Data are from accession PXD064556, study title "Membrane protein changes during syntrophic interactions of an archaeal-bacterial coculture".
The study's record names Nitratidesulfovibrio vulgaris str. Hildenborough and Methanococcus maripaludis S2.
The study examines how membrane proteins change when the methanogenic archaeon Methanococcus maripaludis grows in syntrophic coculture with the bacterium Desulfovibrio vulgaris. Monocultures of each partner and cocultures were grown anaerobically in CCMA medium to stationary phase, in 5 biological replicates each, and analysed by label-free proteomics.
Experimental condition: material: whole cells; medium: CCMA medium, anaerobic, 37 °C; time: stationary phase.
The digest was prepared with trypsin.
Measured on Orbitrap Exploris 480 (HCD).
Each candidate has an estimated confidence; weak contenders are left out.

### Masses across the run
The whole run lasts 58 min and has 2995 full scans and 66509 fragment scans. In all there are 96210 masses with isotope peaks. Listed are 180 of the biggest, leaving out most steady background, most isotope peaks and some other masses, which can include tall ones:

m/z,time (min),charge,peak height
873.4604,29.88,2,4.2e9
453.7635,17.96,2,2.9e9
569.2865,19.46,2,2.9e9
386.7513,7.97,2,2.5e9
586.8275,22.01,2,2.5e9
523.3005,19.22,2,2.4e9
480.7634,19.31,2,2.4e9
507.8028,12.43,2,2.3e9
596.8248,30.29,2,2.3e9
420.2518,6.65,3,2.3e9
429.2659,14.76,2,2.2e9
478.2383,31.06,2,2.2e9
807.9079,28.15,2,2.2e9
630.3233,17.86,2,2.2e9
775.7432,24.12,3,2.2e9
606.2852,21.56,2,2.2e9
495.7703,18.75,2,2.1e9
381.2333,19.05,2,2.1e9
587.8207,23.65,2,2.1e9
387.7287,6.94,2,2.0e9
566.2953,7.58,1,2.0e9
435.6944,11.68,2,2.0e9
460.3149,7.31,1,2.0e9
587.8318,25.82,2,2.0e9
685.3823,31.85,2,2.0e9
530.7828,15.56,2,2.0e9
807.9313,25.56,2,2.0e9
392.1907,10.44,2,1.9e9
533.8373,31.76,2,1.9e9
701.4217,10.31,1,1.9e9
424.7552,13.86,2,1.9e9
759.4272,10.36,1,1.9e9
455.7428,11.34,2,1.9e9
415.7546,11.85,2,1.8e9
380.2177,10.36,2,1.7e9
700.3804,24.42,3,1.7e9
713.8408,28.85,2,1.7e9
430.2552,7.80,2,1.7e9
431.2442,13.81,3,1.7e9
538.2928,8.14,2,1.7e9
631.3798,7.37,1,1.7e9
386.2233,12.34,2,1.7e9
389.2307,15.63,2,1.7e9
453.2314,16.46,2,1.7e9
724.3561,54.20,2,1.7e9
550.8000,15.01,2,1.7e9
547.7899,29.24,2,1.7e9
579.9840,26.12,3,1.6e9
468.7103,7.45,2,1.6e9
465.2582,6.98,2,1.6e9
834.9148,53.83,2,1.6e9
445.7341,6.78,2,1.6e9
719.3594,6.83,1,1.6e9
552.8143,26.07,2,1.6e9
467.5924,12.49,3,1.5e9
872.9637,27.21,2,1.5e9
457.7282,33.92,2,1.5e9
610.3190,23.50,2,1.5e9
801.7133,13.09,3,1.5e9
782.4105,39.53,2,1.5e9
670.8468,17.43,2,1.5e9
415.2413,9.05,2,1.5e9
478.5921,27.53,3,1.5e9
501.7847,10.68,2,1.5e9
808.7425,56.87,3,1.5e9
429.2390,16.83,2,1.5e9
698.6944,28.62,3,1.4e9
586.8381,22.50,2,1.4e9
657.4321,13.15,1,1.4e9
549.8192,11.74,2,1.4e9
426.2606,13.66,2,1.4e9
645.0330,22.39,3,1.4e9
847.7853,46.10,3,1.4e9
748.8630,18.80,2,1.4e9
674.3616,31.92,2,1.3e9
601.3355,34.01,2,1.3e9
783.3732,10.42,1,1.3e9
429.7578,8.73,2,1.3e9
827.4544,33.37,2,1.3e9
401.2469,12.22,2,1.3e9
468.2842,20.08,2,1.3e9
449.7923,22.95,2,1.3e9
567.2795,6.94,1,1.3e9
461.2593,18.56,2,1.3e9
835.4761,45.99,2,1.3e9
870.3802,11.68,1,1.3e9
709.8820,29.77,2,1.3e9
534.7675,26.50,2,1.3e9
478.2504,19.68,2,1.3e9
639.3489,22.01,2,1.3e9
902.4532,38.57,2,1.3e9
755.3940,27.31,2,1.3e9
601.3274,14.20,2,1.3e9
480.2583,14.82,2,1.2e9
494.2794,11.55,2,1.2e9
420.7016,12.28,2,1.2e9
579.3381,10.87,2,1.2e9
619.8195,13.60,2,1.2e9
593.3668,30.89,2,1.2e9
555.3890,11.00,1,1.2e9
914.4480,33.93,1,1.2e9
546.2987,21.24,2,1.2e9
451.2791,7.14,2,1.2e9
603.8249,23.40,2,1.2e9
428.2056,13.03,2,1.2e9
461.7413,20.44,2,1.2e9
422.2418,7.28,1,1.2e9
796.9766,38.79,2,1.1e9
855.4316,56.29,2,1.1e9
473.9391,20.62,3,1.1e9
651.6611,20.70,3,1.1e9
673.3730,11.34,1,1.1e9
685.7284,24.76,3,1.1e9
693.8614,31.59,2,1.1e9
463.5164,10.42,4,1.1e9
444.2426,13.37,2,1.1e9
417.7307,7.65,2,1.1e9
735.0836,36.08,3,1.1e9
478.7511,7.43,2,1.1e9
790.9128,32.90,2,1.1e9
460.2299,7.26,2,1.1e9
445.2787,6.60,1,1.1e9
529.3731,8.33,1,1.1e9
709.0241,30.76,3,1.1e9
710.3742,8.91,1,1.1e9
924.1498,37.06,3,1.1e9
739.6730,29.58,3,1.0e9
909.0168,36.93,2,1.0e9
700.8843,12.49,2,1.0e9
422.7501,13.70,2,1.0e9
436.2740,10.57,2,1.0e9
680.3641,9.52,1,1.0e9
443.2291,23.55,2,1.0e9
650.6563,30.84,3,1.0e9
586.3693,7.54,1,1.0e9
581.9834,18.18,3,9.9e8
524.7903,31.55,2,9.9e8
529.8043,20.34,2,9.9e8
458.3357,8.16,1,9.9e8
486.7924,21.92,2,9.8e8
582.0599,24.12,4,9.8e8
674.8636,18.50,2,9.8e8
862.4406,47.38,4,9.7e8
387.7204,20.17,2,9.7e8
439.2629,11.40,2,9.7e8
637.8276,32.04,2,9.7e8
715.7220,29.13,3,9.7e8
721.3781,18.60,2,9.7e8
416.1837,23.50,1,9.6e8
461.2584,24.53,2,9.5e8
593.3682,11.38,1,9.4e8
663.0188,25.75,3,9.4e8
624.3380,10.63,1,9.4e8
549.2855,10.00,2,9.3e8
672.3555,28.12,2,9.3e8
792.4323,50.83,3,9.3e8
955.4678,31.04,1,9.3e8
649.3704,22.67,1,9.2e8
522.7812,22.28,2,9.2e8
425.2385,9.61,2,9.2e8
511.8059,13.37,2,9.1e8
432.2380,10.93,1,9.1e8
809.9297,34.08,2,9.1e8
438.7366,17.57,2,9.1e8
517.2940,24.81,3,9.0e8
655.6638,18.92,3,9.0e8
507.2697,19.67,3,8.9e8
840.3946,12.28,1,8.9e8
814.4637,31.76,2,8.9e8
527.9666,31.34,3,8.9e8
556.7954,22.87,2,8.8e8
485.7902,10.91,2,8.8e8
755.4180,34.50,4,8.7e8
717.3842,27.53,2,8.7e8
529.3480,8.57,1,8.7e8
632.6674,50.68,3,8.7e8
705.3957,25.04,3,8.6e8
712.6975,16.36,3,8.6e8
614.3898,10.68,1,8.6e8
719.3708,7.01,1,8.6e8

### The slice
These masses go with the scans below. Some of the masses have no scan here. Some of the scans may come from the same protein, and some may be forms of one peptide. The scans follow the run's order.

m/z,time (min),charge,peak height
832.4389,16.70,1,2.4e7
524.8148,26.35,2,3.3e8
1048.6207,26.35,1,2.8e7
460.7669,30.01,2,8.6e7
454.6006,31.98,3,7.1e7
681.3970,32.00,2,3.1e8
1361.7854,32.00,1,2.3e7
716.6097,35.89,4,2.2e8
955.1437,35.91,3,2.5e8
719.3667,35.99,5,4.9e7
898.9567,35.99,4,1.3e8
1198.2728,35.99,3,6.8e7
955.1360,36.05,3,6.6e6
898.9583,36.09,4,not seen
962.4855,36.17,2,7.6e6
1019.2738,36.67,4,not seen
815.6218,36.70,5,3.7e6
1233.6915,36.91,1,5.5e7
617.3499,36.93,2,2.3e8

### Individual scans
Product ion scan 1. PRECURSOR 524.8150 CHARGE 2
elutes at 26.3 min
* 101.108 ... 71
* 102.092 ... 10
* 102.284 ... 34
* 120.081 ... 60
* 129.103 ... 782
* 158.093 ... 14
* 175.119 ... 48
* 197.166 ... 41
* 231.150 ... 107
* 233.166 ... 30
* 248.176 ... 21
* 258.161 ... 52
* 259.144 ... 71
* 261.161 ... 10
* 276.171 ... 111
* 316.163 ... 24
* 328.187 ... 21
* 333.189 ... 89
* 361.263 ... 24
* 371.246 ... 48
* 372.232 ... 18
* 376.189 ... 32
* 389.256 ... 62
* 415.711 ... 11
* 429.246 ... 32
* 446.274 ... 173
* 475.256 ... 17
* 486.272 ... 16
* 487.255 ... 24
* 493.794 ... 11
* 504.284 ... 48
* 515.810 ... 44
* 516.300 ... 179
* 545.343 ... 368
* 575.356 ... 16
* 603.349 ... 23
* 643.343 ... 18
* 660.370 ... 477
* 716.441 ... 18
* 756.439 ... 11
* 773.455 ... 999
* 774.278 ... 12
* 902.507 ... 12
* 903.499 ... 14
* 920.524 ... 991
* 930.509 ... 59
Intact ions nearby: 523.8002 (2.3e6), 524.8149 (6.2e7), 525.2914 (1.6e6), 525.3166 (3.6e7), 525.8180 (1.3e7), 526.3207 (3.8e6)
Putative peptide: KFLDVLGTR
Conf.: secure, 99%
Source protein: ThiJ/PfpI family protein (DVU_0995, Q72DD4, Nitratidesulfovibrio vulgaris)
Peak identities: 101.108 [a1] | 120.081 [immonium F] | 158.093 [y1-NH3] | 175.119 [y1] | 233.166 [internal FL-CO] | 248.176 [a2] | 258.161 [b2-H2O] | 259.144 [b2-NH3] | 261.161 [internal FL] | 276.171 [b2] | 316.163 [y3-NH3] | 328.187 [internal LDV] | 333.189 [y3] | 361.263 [a3] | 371.246 [b3-H2O] | 372.232 [b3-NH3] | 376.189 [internal FLD] | 389.256 [b3] | 429.246 [y4-NH3] | 446.274 [y4] | 475.256 [internal FLDV] | 486.272 [b4-H2O] | 487.255 [b4-NH3] | 504.284 [b4] | 515.810 [prec-H2O^2] | 516.300 [prec-NH3^2] | 545.343 [y5] | 575.356 [a5] | 603.349 [b5] | 643.343 [y6-NH3] | 660.370 [y6] | 716.441 [b6] | 756.439 [b7-NH3] | 773.455 [b7] | 902.507 [y8-H2O] | 903.499 [y8-NH3] | 920.524 [y8]

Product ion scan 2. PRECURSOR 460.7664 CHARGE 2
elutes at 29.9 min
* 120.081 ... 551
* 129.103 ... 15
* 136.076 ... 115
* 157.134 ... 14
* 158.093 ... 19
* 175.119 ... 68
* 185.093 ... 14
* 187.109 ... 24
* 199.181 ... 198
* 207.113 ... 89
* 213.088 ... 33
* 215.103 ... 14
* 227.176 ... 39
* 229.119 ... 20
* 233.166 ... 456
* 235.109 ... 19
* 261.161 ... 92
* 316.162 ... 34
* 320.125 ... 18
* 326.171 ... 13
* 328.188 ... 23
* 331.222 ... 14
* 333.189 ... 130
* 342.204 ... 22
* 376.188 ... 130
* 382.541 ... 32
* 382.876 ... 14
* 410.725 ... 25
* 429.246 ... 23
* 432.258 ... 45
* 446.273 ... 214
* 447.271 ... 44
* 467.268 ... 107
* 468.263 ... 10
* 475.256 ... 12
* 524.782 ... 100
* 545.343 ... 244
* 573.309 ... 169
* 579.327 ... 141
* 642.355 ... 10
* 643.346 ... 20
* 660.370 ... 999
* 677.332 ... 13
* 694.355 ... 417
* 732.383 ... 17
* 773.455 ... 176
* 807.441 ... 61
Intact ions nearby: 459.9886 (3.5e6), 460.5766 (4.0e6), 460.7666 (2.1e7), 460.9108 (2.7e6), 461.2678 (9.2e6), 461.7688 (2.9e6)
Relative to scan 1, the neutral mass is about 128.10 Da lighter. The peaks in common include that scan's y1, y3, y4, y5 and y6. Moved by the same mass: scan 1's b3 to 261.161 (b2 here), b4 to 376.188 (b3 here), b5 to 475.256 (b4 here).
Putative peptide: FLDVLGTR
Conf.: secure, 99%
Source protein: ThiJ/PfpI family protein (DVU_0995, Q72DD4, Nitratidesulfovibrio vulgaris)
Peak identities: 120.081 [immonium F] | 158.093 [y1-NH3] | 175.119 [y1] | 187.109 [internal DV-CO] | 215.103 [internal DV] | 229.119 [internal LD] | 233.166 [a2] | 261.161 [b2] | 316.162 [y3-NH3] | 328.188 [internal LDV] | 333.189 [y3] | 376.188 [b3] | 429.246 [y4-NH3] | 446.273 [y4] | 475.256 [b4] | 545.343 [y5] | 642.355 [y6-H2O] | 643.346 [y6-NH3] | 660.370 [y6] | 773.455 [y7]

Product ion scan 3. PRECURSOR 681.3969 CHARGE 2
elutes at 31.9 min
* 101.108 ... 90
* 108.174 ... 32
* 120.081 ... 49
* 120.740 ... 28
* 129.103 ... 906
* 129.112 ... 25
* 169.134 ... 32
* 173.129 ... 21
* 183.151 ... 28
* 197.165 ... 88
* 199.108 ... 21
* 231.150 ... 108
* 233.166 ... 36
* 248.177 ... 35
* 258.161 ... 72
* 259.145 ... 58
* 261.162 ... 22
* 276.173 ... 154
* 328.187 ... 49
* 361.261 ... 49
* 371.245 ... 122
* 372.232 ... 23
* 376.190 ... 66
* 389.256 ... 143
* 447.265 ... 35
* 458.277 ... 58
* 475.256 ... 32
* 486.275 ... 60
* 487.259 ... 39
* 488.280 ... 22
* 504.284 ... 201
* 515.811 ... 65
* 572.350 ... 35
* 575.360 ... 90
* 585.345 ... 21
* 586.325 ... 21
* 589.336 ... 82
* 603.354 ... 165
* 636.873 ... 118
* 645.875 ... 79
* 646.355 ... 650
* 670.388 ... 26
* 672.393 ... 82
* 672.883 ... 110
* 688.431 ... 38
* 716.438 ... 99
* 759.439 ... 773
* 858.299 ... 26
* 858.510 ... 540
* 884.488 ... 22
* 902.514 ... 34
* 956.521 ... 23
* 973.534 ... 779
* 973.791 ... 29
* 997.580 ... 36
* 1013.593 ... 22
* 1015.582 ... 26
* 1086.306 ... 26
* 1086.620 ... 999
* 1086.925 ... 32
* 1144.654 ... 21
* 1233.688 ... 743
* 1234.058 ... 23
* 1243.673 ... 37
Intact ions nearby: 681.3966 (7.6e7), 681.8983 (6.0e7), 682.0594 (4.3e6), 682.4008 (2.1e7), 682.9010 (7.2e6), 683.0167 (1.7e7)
Compared with scan 1, the neutral mass is about 313.16 Da heavier. Recurring here: that scan's b2, b3, b4, b5 and b6. Shifted by that mass: that scan's y1 to 488.280 (y4 here), y3 to 646.355 (y6 here), y4 to 759.439 (y7 here), y5 to 858.510 (y8 here), y6 to 973.534 (y9 here).
Putative peptide: KFLDVLGTRIEA
Conf.: secure, 99%
Source protein: ThiJ/PfpI family protein (DVU_0995, Q72DD4, Nitratidesulfovibrio vulgaris)
Peak identities: 101.108 [a1] | 120.081 [immonium F] | 233.166 [internal FL-CO] | 248.177 [a2] | 258.161 [b2-H2O] | 259.145 [b2-NH3] | 261.162 [internal FL] | 276.173 [b2] | 328.187 [internal LDV] | 361.261 [a3] | 371.245 [b3-H2O] | 372.232 [b3-NH3] | 376.190 [internal FLD] | 389.256 [b3] | 475.256 [internal FLDV] | 486.275 [b4-H2O] | 487.259 [b4-NH3] | 488.280 [y4] | 504.284 [b4] | 515.811 [b9^2] | 572.350 [b10^2] | 575.360 [a5] | 585.345 [b5-H2O] | 586.325 [b5-NH3] | 589.336 [y5] | 603.354 [b5] | 636.873 [b11^2] | 646.355 [y6] | 672.393 [prec-H2O^2] | 672.883 [prec-NH3^2] | 716.438 [b6] | 759.439 [y7] | 858.510 [y8] | 973.534 [y9] | 1086.620 [y10] | 1233.688 [y11]

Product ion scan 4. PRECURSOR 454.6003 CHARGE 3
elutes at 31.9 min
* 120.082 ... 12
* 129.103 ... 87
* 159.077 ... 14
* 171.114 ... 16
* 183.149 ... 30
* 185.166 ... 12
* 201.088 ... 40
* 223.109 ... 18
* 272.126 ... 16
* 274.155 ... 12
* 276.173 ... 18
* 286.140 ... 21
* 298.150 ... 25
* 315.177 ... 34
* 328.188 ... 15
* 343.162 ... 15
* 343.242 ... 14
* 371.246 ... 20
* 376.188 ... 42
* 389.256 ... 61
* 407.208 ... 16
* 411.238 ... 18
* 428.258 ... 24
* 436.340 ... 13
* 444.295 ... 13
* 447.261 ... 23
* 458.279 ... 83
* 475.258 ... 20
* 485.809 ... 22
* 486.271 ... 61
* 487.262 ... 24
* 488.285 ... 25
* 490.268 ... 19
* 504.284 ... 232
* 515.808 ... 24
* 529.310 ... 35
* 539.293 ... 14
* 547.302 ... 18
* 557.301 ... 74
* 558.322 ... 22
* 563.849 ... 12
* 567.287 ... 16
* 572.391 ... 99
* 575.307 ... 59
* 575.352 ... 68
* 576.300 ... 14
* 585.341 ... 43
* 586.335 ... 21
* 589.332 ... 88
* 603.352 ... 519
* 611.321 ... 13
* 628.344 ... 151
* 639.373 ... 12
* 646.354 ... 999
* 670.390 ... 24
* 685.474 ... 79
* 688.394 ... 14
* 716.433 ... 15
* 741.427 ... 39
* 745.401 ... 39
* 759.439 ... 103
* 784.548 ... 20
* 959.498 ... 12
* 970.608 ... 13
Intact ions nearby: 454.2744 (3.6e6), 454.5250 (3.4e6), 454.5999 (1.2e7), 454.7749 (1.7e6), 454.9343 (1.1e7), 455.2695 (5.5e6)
The same neutral mass as scan 3, in a different charge state and at about the same time. The peaks in common include that scan's b4, b5, b6, b9^2, y4, y5, y6 and y7.
Putative peptide: KFLDVLGTRIEA
Conf.: secure, 99%
Source protein: ThiJ/PfpI family protein (DVU_0995, Q72DD4, Nitratidesulfovibrio vulgaris)
Peak identities: 120.082 [immonium F] | 159.077 [internal GT] | 171.114 [internal LG] | 201.088 [y2-H2O] | 276.173 [b2] | 315.177 [internal GTR] | 328.188 [internal LDV] | 371.246 [b3-H2O] | 376.188 [internal FLD] | 389.256 [b3] | 475.258 [internal FLDV] | 486.271 [b4-H2O] | 488.285 [y4] | 504.284 [b4] | 515.808 [b9^2] | 585.341 [b5-H2O] | 589.332 [y5] | 603.352 [b5] | 628.344 [y6-H2O] | 646.354 [y6] | 716.433 [b6] | 741.427 [y7-H2O] | 759.439 [y7]

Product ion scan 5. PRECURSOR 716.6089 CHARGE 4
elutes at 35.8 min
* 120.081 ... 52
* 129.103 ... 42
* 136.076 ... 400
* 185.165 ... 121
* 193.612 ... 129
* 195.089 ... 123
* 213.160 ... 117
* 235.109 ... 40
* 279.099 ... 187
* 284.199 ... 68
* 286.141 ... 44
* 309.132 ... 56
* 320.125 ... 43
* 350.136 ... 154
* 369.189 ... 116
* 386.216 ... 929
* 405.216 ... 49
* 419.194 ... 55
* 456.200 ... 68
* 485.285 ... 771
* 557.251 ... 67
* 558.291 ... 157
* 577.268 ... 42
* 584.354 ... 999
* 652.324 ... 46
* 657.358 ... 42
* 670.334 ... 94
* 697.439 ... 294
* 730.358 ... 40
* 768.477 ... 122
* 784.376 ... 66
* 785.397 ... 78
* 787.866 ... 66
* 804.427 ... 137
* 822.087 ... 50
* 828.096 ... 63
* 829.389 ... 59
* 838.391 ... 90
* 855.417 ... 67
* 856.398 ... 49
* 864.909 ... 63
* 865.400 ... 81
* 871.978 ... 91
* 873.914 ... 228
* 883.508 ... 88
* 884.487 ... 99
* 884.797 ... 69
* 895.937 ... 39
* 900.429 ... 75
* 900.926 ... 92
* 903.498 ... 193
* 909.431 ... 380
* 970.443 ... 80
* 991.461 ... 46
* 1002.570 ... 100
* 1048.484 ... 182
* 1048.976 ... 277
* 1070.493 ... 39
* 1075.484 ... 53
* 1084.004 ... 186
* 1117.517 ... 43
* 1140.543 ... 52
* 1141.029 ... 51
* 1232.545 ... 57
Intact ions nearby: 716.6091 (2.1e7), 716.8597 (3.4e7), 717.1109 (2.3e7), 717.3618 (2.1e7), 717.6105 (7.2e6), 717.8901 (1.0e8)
Putative peptide: GHNFTLNADFDKVDTAAYDALVVPGGR
Conf.: secure, 99%
Source protein: ThiJ/PfpI family protein (DVU_0995, Q72DD4, Nitratidesulfovibrio vulgaris)
Peak identities: 120.081 [immonium F] | 136.076 [immonium Y] | 185.165 [internal LV-CO] | 193.612 [y4^2] | 195.089 [b2] | 213.160 [internal LV] | 235.109 [internal AY] | 279.099 [internal YD] | 284.199 [internal ALV] | 309.132 [b3] | 350.136 [internal AYD] | 369.189 [y4-NH3] | 386.216 [y4] | 456.200 [b4] | 485.285 [y5] | 557.251 [b5] | 584.354 [y6] | 652.324 [b6-H2O] | 670.334 [b6] | 697.439 [y7] | 730.358 [b13^2] | 768.477 [y8] | 784.376 [b7] | 787.866 [b14^2] | 829.389 [b15-H2O^2] | 838.391 [b15^2] | 855.417 [b8] | 864.909 [b16-H2O^2] | 865.400 [b16-NH3^2] | 873.914 [b16^2] | 883.508 [y9] | 900.429 [b17-H2O^2] | 900.926 [b17-NH3^2] | 909.431 [b17^2] | 970.443 [b9] | 1048.484 [b19^2] | 1075.484 [b20-NH3^2] | 1084.004 [b20^2] | 1117.517 [b10] | 1140.543 [b21^2] | 1232.545 [b11]

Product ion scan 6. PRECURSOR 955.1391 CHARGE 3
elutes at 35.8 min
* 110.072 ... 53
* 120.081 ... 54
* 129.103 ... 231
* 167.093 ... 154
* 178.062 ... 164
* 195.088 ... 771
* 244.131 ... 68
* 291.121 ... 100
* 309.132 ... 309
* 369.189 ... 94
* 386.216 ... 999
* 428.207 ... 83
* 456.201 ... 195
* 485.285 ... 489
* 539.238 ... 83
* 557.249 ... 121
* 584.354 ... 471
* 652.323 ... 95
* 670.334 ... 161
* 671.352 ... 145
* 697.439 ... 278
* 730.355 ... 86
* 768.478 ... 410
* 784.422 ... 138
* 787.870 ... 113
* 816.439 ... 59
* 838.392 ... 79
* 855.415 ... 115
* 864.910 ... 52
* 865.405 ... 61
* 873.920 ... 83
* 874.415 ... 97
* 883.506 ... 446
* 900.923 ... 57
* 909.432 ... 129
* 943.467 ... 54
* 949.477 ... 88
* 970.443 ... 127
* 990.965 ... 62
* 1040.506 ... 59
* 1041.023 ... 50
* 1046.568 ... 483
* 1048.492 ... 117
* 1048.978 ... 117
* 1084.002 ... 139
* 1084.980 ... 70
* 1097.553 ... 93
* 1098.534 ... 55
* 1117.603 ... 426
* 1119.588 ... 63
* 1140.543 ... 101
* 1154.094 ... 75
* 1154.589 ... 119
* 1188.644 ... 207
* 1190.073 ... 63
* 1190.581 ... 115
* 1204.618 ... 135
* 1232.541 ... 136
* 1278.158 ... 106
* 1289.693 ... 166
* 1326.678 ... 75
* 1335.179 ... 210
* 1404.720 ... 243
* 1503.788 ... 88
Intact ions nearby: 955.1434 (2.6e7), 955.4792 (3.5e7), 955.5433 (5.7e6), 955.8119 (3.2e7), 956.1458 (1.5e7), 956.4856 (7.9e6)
The same neutral mass as scan 5, in a different charge state and at about the same time. Shared peaks include scan 5's b20^2, b21^2, y4, y5, y6, y7, y8 and y9.
Putative peptide: GHNFTLNADFDKVDTAAYDALVVPGGR
Conf.: secure, 99%
Source protein: ThiJ/PfpI family protein (DVU_0995, Q72DD4, Nitratidesulfovibrio vulgaris)
Peak identities: 110.072 [immonium H] | 120.081 [immonium F] | 167.093 [a2] | 195.088 [b2] | 244.131 [internal DK] | 291.121 [b3-H2O] | 309.132 [b3] | 369.189 [y4-NH3] | 386.216 [y4] | 428.207 [b8^2] | 456.201 [b4] | 485.285 [y5] | 539.238 [b5-H2O] | 557.249 [b5] | 584.354 [y6] | 652.323 [b6-H2O] | 670.334 [b6] | 697.439 [y7] | 730.355 [b13^2] | 768.478 [y8] | 787.870 [b14^2] | 816.439 [y16^2] | 838.392 [b15^2] | 855.415 [b8] | 864.910 [b16-H2O^2] | 865.405 [b16-NH3^2] | 873.920 [b16^2] | 874.415 [b16^2 iso1] | 883.506 [y9] | 900.923 [b17-NH3^2] | 909.432 [b17^2] | 949.477 [prec-NH3^3] | 970.443 [b9] | 990.965 [b18^2] | 1046.568 [y10] | 1084.002 [b20^2] | 1097.553 [y21^2] | 1117.603 [y11] | 1140.543 [b21^2] | 1154.094 [y22^2] | 1154.589 [y22^2 iso1] | 1188.644 [y12] | 1190.073 [b22^2] | 1190.581 [b22^2 iso1] | 1204.618 [y23^2] | 1232.541 [b11] | 1278.158 [y24^2] | 1289.693 [y13] | 1335.179 [y25^2] | 1404.720 [y14] | 1503.788 [y15]

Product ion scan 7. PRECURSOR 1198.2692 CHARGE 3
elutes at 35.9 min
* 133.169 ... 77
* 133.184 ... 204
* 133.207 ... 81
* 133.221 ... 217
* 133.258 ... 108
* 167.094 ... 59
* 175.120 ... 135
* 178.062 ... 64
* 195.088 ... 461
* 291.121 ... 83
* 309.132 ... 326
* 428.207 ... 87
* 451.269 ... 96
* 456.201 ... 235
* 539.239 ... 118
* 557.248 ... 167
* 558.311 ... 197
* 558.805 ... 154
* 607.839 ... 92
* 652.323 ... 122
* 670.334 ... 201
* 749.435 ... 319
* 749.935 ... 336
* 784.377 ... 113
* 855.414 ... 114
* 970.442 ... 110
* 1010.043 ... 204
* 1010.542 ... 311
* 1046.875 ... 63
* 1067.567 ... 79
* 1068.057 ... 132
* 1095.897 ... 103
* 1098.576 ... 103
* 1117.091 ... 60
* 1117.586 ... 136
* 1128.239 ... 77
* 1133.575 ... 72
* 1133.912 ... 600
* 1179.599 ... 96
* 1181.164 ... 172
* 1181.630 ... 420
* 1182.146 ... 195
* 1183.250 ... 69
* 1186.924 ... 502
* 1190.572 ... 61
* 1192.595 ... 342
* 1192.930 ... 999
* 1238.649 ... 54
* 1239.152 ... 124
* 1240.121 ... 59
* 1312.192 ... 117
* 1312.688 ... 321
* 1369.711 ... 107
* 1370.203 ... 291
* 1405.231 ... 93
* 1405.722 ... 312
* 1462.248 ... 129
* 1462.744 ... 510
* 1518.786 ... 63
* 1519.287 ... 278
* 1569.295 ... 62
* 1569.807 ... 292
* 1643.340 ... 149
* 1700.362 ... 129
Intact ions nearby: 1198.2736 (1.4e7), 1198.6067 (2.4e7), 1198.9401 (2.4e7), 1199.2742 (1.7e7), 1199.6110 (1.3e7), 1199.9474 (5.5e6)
Compared with scan 5, this peptide measures about 729.38 Da heavier. The peaks in common include scan 5's b2, b3, b4, b5, b6, b7, b8 and b9.
Putative peptide: GHNFTLNADFDKVDTAAYDALVVPGGRAPEYIR
Conf.: secure, 99%
Source protein: ThiJ/PfpI family protein (DVU_0995, Q72DD4, Nitratidesulfovibrio vulgaris)
Peak identities: 167.094 [a2] | 175.120 [y1] | 195.088 [b2] | 291.121 [b3-H2O] | 309.132 [b3] | 428.207 [b8^2] | 451.269 [y3] | 456.201 [b4] | 539.239 [b5-H2O] | 557.248 [b5] | 607.839 [y11^2] | 652.323 [b6-H2O] | 670.334 [b6] | 749.435 [y14^2] | 749.935 [y14^2 iso1] | 784.377 [b7] | 855.414 [b8] | 970.442 [b9] | 1010.043 [y19^2] | 1010.542 [y19^2 iso1] | 1098.576 [y10-NH3] | 1117.091 [y21^2] | 1117.586 [y21^2 iso1] | 1133.575 [y31^3] | 1192.595 [prec-NH3^3] | 1192.930 [prec-NH3^3 iso1] | 1238.649 [y23^2] | 1239.152 [y23^2 iso1] | 1312.192 [y24^2] | 1312.688 [y24^2 iso1] | 1369.711 [y25^2] | 1370.203 [y25^2 iso1] | 1405.231 [y26^2] | 1462.248 [y27^2] | 1518.786 [y28^2] | 1569.295 [y29^2]

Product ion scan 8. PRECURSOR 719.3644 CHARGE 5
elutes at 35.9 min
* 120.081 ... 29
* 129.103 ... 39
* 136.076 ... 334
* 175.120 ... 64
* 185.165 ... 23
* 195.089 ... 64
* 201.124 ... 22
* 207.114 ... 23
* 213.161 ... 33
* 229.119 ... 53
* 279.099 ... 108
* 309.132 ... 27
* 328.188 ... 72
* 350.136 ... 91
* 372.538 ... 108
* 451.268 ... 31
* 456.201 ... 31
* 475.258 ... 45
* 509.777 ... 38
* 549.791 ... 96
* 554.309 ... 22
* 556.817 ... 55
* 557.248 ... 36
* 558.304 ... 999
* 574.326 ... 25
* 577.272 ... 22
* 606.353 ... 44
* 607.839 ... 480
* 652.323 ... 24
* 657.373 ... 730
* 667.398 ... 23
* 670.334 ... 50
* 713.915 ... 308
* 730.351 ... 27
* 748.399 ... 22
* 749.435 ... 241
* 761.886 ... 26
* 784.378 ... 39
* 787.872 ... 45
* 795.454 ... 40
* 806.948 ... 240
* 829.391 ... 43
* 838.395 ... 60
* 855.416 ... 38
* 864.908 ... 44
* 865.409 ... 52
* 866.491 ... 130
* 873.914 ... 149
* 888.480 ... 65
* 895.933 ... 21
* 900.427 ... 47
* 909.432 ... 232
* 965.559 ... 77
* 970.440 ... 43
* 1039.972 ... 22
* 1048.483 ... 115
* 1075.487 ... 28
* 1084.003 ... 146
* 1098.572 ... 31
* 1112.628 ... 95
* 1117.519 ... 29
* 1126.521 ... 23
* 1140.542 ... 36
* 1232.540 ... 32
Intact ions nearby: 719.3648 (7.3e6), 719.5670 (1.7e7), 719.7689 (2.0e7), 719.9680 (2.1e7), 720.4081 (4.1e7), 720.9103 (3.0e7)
The same neutral mass as scan 7, at another charge and at about the same time. The peaks in common include scan 7's b6, b7, b8, b9, y1, y3, y11^2 and y14^2.
Putative peptide: GHNFTLNADFDKVDTAAYDALVVPGGRAPEYIR
Conf.: secure, 99%
Source protein: ThiJ/PfpI family protein (DVU_0995, Q72DD4, Nitratidesulfovibrio vulgaris)
Peak identities: 120.081 [immonium F] | 136.076 [immonium Y] | 175.120 [y1] | 185.165 [internal LV-CO] | 195.089 [b2] | 213.161 [internal LV] | 279.099 [internal YD] | 309.132 [b3] | 350.136 [internal AYD] | 372.538 [y10^3] | 451.268 [y3] | 456.201 [b4] | 509.777 [y9^2] | 549.791 [y10-NH3^2] | 557.248 [b5] | 558.304 [y10^2] | 607.839 [y11^2] | 652.323 [b6-H2O] | 657.373 [y12^2] | 670.334 [b6] | 713.915 [y13^2] | 730.351 [b13^2] | 748.399 [y6] | 749.435 [y14^2] | 784.378 [b7] | 787.872 [b14^2] | 806.948 [y15^2] | 829.391 [b15-H2O^2] | 838.395 [b15^2] | 855.416 [b8] | 864.908 [b16-H2O^2] | 865.409 [b16-H2O^2 iso1] | 873.914 [b16^2] | 888.480 [y16^2] | 900.427 [b17-H2O^2] | 909.432 [b17^2] | 970.440 [b9] | 1039.972 [b19-NH3^2] | 1048.483 [b19^2] | 1075.487 [b20-NH3^2] | 1084.003 [b20^2] | 1098.572 [y10-NH3] | 1117.519 [b10] | 1140.542 [b21^2] | 1232.540 [b11]

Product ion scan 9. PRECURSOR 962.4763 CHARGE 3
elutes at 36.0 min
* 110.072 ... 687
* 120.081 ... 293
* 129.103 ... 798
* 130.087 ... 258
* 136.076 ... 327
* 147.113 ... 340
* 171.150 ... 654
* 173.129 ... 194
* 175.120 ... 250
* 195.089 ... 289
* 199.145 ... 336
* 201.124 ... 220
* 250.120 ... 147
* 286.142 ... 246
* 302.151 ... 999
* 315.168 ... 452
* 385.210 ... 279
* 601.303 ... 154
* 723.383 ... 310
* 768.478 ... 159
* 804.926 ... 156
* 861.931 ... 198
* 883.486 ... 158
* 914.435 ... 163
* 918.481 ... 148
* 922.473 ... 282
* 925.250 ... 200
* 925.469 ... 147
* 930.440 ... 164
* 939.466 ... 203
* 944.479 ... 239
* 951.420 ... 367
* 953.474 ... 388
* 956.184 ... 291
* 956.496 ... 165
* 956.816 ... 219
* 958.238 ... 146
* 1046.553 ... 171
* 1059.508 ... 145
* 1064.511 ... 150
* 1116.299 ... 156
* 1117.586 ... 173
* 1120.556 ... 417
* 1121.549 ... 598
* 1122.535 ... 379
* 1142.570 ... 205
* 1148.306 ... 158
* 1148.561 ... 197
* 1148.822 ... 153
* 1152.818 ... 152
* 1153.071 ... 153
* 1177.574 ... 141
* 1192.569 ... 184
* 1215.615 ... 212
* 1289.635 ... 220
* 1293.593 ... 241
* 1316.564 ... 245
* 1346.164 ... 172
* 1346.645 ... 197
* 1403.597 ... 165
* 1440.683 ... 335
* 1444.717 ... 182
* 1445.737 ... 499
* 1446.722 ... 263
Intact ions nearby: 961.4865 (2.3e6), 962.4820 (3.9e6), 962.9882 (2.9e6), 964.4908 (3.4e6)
Putative peptide: GHNFTLNADFDKVDTAAYDALVVPGGR and a sodium ion in place of a proton (+21.982 Da), position not fixed by the fragments
Conf.: uncertain, 40%
Source protein: ThiJ/PfpI family protein (DVU_0995, Q72DD4, Nitratidesulfovibrio vulgaris), if the peptide is right
Peak identities: 110.072 [immonium H] | 120.081 [immonium F] | 136.076 [immonium Y] | 175.120 [y1] | 195.089 [b2] | 768.478 [y8] | 883.486 [y9] | 1046.553 [y10] | 1117.586 [y11] | 1215.615 [y23^2] | 1346.164 [y25^2]

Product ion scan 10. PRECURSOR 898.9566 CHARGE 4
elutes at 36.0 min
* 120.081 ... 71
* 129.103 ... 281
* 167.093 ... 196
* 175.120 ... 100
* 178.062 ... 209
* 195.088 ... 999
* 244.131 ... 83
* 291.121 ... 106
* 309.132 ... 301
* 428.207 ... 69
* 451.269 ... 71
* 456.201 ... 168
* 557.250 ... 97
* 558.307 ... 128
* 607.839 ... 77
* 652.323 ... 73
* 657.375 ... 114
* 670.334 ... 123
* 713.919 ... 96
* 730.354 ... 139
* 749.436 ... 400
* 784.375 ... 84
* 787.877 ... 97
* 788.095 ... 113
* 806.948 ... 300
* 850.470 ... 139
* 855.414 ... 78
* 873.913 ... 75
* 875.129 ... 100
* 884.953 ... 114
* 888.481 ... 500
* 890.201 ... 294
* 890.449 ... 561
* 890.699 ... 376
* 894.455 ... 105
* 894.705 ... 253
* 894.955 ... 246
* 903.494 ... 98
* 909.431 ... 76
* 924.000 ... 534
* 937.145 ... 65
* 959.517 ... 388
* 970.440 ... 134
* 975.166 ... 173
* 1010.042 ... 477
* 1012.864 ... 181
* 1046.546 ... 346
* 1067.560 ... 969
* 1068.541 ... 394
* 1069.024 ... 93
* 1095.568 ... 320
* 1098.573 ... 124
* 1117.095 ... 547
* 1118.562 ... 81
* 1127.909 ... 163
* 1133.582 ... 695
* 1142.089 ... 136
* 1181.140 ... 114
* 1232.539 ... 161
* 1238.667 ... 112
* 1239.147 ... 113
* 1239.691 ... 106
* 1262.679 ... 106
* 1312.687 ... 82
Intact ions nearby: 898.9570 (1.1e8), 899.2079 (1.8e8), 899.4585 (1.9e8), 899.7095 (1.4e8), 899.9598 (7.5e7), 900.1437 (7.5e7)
Same neutral mass as scan 7, in a different charge state and at about the same time. Recurring here: that scan's y1, y3, y11^2, y14^2, y19^2, y21^2, y23^2 and y31^3.
Putative peptide: GHNFTLNADFDKVDTAAYDALVVPGGRAPEYIR
Conf.: secure, 99%
Source protein: ThiJ/PfpI family protein (DVU_0995, Q72DD4, Nitratidesulfovibrio vulgaris)
Peak identities: 120.081 [immonium F] | 167.093 [a2] | 175.120 [y1] | 195.088 [b2] | 244.131 [internal DK] | 291.121 [b3-H2O] | 309.132 [b3] | 428.207 [b8^2] | 451.269 [y3] | 456.201 [b4] | 557.250 [b5] | 558.307 [y10^2] | 607.839 [y11^2] | 652.323 [b6-H2O] | 657.375 [y12^2] | 670.334 [b6] | 713.919 [y13^2] | 730.354 [b13^2] | 749.436 [y14^2] | 784.375 [b7] | 787.877 [b14^2] | 806.948 [y15^2] | 855.414 [b8] | 873.913 [b16^2] | 875.129 [y24^3] | 888.481 [y16^2] | 894.455 [prec-H2O^4] | 894.705 [prec-NH3^4] | 894.955 [prec-NH3^4 iso1] | 909.431 [b17^2] | 924.000 [y17^2] | 937.145 [y26^3] | 959.517 [y18^2] | 970.440 [b9] | 975.166 [y27^3] | 1010.042 [y19^2] | 1012.864 [y28^3] | 1046.546 [y29^3] | 1067.560 [y20^2] | 1095.568 [y30^3] | 1098.573 [y10-NH3] | 1117.095 [y21^2] | 1133.582 [y31^3] | 1181.140 [y22^2] | 1232.539 [b11] | 1238.667 [y23^2]

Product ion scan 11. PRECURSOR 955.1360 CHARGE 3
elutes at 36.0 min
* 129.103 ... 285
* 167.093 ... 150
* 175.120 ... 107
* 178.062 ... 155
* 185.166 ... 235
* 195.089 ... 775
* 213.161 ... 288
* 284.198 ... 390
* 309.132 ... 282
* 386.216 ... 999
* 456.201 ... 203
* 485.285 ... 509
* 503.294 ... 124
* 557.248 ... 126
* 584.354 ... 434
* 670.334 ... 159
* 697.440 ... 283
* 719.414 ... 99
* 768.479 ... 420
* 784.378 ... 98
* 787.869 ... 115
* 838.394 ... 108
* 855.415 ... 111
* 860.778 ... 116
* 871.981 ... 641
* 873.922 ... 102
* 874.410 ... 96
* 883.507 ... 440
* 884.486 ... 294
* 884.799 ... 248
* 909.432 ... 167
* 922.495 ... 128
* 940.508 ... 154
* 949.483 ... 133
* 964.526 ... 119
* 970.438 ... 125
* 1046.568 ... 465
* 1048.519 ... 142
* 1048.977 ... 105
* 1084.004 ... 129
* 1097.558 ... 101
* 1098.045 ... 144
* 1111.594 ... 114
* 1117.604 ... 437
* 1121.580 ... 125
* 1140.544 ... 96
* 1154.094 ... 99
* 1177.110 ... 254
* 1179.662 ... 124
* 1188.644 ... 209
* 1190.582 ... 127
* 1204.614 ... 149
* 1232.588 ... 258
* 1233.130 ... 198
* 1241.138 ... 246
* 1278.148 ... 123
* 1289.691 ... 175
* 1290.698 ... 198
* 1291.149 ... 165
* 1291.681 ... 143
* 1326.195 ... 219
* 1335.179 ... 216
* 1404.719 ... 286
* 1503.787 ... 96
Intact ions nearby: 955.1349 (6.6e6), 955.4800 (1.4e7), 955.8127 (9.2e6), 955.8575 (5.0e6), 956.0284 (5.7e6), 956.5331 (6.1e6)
The same precursor as scan 6 and at about the same time. Shared peaks include that scan's y13, y14, y15, y21^2, y22^2, y23^2, y24^2 and y25^2.
Putative peptide: GHNFTLNADFDKVDTAAYDALVVPGGR
Conf.: probable, 90%
Source protein: ThiJ/PfpI family protein (DVU_0995, Q72DD4, Nitratidesulfovibrio vulgaris)
Peak identities: 167.093 [a2] | 175.120 [y1] | 185.166 [internal LV-CO] | 195.089 [b2] | 213.161 [internal LV] | 284.198 [internal ALV] | 309.132 [b3] | 386.216 [y4] | 456.201 [b4] | 485.285 [y5] | 557.248 [b5] | 584.354 [y6] | 670.334 [b6] | 697.440 [y7] | 768.479 [y8] | 784.378 [b7] | 787.869 [b14^2] | 838.394 [b15^2] | 855.415 [b8] | 883.507 [y9] | 909.432 [b17^2] | 970.438 [b9] | 1046.568 [y10] | 1084.004 [b20^2] | 1097.558 [y21^2] | 1117.604 [y11] | 1140.544 [b21^2] | 1154.094 [y22^2] | 1188.644 [y12] | 1204.614 [y23^2] | 1278.148 [y24^2] | 1289.691 [y13] | 1290.698 [y13 iso1] | 1335.179 [y25^2] | 1404.719 [y14] | 1503.787 [y15]

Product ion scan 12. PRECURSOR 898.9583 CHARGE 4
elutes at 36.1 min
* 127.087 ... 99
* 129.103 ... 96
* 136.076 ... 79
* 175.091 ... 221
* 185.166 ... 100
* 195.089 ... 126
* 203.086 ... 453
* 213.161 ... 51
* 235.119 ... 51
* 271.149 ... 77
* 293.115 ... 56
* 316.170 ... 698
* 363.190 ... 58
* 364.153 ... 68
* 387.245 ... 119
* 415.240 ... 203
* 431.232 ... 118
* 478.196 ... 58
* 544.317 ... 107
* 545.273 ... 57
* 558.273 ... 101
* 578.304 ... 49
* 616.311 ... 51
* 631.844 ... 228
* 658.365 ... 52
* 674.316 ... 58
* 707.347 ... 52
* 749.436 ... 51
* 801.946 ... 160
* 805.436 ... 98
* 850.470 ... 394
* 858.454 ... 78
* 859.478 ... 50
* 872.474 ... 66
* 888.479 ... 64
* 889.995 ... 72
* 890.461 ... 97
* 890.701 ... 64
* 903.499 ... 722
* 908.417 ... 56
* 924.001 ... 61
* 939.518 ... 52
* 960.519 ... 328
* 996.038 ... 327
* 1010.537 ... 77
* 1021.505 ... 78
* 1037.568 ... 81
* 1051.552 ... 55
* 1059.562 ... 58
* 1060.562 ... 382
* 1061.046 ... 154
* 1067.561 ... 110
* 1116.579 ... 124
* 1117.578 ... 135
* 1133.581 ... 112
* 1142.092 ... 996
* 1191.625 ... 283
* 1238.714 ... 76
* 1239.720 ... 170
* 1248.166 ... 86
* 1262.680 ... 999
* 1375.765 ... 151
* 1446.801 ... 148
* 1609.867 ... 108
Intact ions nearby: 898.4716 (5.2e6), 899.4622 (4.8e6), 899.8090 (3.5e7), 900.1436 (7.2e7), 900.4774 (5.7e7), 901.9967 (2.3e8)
The same precursor as scan 10 and at about the same time. The peaks in common include that scan's b2, y14^2, y16^2, y17^2, y20^2 and y31^3.
Putative peptide: GHNFTLNADFDKVDTAAYDALVVPGGRAPEYIR
Conf.: uncertain, 60%
Source protein: ThiJ/PfpI family protein (DVU_0995, Q72DD4, Nitratidesulfovibrio vulgaris), if the peptide is right
Peak identities: 136.076 [immonium Y] | 195.089 [b2] | 749.436 [y14^2] | 888.479 [y16^2] | 924.001 [y17^2] | 1067.561 [y20^2] | 1133.581 [y31^3]

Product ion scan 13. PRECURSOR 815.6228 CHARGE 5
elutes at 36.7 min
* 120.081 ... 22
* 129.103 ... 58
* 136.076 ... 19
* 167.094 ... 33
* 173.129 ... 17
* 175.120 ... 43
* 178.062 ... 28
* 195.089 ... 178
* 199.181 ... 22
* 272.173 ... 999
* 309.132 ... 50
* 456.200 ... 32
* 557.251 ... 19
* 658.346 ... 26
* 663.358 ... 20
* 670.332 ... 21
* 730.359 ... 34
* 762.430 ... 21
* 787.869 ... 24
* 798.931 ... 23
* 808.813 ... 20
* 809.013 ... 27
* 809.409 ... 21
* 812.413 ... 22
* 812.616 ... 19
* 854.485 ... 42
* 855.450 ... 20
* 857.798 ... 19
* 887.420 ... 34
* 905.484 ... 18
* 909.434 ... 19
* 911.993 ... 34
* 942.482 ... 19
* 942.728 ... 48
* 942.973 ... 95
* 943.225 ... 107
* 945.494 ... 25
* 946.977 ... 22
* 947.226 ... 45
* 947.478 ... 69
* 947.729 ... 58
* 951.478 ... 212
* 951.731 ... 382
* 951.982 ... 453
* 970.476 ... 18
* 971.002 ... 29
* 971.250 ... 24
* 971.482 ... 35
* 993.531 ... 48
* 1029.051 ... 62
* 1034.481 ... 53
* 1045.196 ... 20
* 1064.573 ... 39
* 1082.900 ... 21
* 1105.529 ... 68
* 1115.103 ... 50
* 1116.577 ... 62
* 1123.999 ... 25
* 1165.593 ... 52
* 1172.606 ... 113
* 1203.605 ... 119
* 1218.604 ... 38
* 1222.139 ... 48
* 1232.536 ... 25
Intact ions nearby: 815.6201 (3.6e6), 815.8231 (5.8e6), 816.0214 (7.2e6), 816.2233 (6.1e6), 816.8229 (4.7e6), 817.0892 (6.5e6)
Relative to scan 10, the neutral mass is about 481.28 Da heavier. Shared peaks include that scan's b4, b5, b6, b11, b13^2, b14^2, b17^2 and y1. Moved by the same mass, divided by the ion's charge: that scan's y10^2 to 798.931 (y14^2 here).
Putative peptide: GHNFTLNADFDKVDTAAYDALVVPGGRAPEYIRLDPR
Conf.: probable, 90%
Source protein: ThiJ/PfpI family protein (DVU_0995, Q72DD4, Nitratidesulfovibrio vulgaris)
Peak identities: 120.081 [immonium F] | 136.076 [immonium Y] | 167.094 [a2] | 175.120 [y1] | 195.089 [b2] | 272.173 [y2] | 309.132 [b3] | 456.200 [b4] | 557.251 [b5] | 670.332 [b6] | 730.359 [b13^2] | 787.869 [b14^2] | 798.931 [y14^2] | 905.484 [y25^3] | 909.434 [b17^2] | 1232.536 [b11]
Probable co-eluting peptide: LLSVLAFNDPDAEVK (2+, m/z 815.94): 658.346 [y6] | 887.420 [y8] | 1034.481 [y9] | 1218.604 [y11]

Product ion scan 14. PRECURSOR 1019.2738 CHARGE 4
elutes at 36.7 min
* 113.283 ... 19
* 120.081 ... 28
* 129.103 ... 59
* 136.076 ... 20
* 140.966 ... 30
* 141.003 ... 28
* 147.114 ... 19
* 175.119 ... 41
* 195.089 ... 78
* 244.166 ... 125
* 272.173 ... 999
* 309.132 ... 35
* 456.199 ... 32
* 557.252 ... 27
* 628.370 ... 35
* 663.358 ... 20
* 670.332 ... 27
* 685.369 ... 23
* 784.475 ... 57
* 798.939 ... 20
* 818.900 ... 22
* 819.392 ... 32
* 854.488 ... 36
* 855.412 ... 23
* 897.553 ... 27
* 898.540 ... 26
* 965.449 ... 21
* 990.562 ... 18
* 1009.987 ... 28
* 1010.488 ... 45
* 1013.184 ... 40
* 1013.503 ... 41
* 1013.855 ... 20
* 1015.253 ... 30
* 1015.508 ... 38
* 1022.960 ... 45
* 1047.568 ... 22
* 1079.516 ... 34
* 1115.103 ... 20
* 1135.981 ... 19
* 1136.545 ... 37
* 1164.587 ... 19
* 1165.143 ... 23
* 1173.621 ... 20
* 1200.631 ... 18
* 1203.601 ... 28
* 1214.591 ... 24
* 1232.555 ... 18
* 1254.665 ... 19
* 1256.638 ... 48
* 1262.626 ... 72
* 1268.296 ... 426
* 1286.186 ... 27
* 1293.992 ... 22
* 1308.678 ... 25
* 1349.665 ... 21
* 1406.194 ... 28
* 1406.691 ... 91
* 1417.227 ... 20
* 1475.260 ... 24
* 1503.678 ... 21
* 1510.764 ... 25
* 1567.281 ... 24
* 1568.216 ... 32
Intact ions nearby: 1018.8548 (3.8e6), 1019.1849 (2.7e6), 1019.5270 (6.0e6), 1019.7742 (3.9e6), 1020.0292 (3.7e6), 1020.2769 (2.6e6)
Same neutral mass as scan 13, in a different charge state and at about the same time. Recurring here: that scan's b3, b4, b5, b6, b11, y1, y2 and y14^2.
Putative peptide: GHNFTLNADFDKVDTAAYDALVVPGGRAPEYIRLDPR
Conf.: probable, 90%
Source protein: ThiJ/PfpI family protein (DVU_0995, Q72DD4, Nitratidesulfovibrio vulgaris)
Peak identities: 120.081 [immonium F] | 136.076 [immonium Y] | 175.119 [y1] | 195.089 [b2] | 272.173 [y2] | 309.132 [b3] | 456.199 [b4] | 557.252 [b5] | 670.332 [b6] | 798.939 [y14^2] | 855.412 [b8] | 1047.568 [y19^2] | 1232.555 [b11] | 1268.296 [b35^3] | 1293.992 [y35^3]

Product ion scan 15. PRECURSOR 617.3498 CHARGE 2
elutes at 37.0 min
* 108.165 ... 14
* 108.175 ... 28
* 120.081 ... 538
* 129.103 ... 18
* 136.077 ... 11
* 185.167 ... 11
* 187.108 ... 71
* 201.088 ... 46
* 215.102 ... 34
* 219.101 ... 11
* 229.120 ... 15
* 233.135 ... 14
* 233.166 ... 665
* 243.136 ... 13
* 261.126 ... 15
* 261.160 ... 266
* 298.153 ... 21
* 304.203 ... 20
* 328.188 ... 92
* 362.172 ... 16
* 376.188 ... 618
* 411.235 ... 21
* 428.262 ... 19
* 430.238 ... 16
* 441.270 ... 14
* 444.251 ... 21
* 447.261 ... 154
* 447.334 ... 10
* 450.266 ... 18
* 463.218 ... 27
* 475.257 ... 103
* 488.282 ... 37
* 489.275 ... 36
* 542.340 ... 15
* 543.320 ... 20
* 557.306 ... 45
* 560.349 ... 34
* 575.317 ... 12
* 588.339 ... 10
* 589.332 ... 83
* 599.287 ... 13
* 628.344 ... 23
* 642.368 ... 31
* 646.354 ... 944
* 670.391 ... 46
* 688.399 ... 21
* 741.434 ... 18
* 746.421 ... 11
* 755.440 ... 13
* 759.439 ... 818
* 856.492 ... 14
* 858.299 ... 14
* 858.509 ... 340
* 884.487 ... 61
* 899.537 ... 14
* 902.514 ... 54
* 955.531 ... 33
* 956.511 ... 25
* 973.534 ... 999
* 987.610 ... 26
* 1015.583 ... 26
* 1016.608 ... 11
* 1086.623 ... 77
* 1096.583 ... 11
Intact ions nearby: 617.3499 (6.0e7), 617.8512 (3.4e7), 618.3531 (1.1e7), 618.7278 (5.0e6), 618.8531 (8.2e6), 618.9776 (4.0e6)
Compared with scan 4, the neutral mass is about 128.09 Da lighter. Shared peaks include that scan's y4, y5, y6 and y7. Moved by the same mass: scan 4's b3 to 261.160 (b2 here), b4 to 376.188 (b3 here), b5 to 475.257 (b4 here), b6 to 588.339 (b5 here).
Putative peptide: FLDVLGTRIEA
Conf.: secure, 99%
Source protein: ThiJ/PfpI family protein (DVU_0995, Q72DD4, Nitratidesulfovibrio vulgaris)
Peak identities: 120.081 [immonium F] | 187.108 [internal DV-CO] | 201.088 [y2-H2O] | 215.102 [internal DV] | 219.101 [y2] | 229.120 [internal LD] | 233.166 [a2] | 243.136 [internal IE] | 261.160 [b2] | 328.188 [internal LDV] | 376.188 [b3] | 428.262 [internal LGTR] | 441.270 [internal LDVL] | 447.261 [a4] | 475.257 [b4] | 488.282 [y4] | 560.349 [a5] | 588.339 [b5] | 589.332 [y5] | 628.344 [y6-H2O] | 646.354 [y6] | 741.434 [y7-H2O] | 759.439 [y7] | 858.509 [y8] | 902.514 [b8] | 955.531 [y9-H2O] | 956.511 [y9-NH3] | 973.534 [y9] | 1086.623 [y10]

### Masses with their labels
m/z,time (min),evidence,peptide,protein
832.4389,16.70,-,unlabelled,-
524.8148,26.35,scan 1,KFLDVLGTR,ThiJ/PfpI family protein (Q72DD4)
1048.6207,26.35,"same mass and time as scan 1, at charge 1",KFLDVLGTR,ThiJ/PfpI family protein (Q72DD4)
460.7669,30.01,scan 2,FLDVLGTR,ThiJ/PfpI family protein (Q72DD4)
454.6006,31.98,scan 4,KFLDVLGTRIEA,ThiJ/PfpI family protein (Q72DD4)
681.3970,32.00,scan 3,KFLDVLGTRIEA,ThiJ/PfpI family protein (Q72DD4)
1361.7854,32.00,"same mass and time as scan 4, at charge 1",KFLDVLGTRIEA,ThiJ/PfpI family protein (Q72DD4)
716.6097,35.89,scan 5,GHNFTLNADFDKVDTAAYDALVVPGGR,ThiJ/PfpI family protein (Q72DD4)
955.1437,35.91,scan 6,GHNFTLNADFDKVDTAAYDALVVPGGR,ThiJ/PfpI family protein (Q72DD4)
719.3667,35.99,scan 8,GHNFTLNADFDKVDTAAYDALVVPGGRAPEYIR,ThiJ/PfpI family protein (Q72DD4)
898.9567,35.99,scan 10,GHNFTLNADFDKVDTAAYDALVVPGGRAPEYIR,ThiJ/PfpI family protein (Q72DD4)
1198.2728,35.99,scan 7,GHNFTLNADFDKVDTAAYDALVVPGGRAPEYIR,ThiJ/PfpI family protein (Q72DD4)
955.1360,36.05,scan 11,GHNFTLNADFDKVDTAAYDALVVPGGR,ThiJ/PfpI family protein (Q72DD4)
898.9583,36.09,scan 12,GHNFTLNADFDKVDTAAYDALVVPGGRAPEYIR (uncertain),"ThiJ/PfpI family protein (Q72DD4), if the peptide is right"
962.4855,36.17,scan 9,"GHNFTLNADFDKVDTAAYDALVVPGGR, carrying a sodium ion in place of a proton (+21.982 Da) at an undetermined site (only a guess)","ThiJ/PfpI family protein (Q72DD4), if the peptide is right"
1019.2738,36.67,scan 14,GHNFTLNADFDKVDTAAYDALVVPGGRAPEYIRLDPR,ThiJ/PfpI family protein (Q72DD4)
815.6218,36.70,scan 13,GHNFTLNADFDKVDTAAYDALVVPGGRAPEYIRLDPR,ThiJ/PfpI family protein (Q72DD4)
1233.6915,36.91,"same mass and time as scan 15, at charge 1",FLDVLGTRIEA,ThiJ/PfpI family protein (Q72DD4)
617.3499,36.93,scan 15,FLDVLGTRIEA,ThiJ/PfpI family protein (Q72DD4)

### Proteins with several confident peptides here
- Scans 1, 2, 3, 4, 5, 6, 7, 8, 10, 11, 13, 14 and 15: 7 peptides of ThiJ/PfpI family protein (DVU_0995, Q72DD4, Nitratidesulfovibrio vulgaris). These scans cover residues 64-100 and 184-195 of its 195 residues. Scans 9 and 12 may belong here too.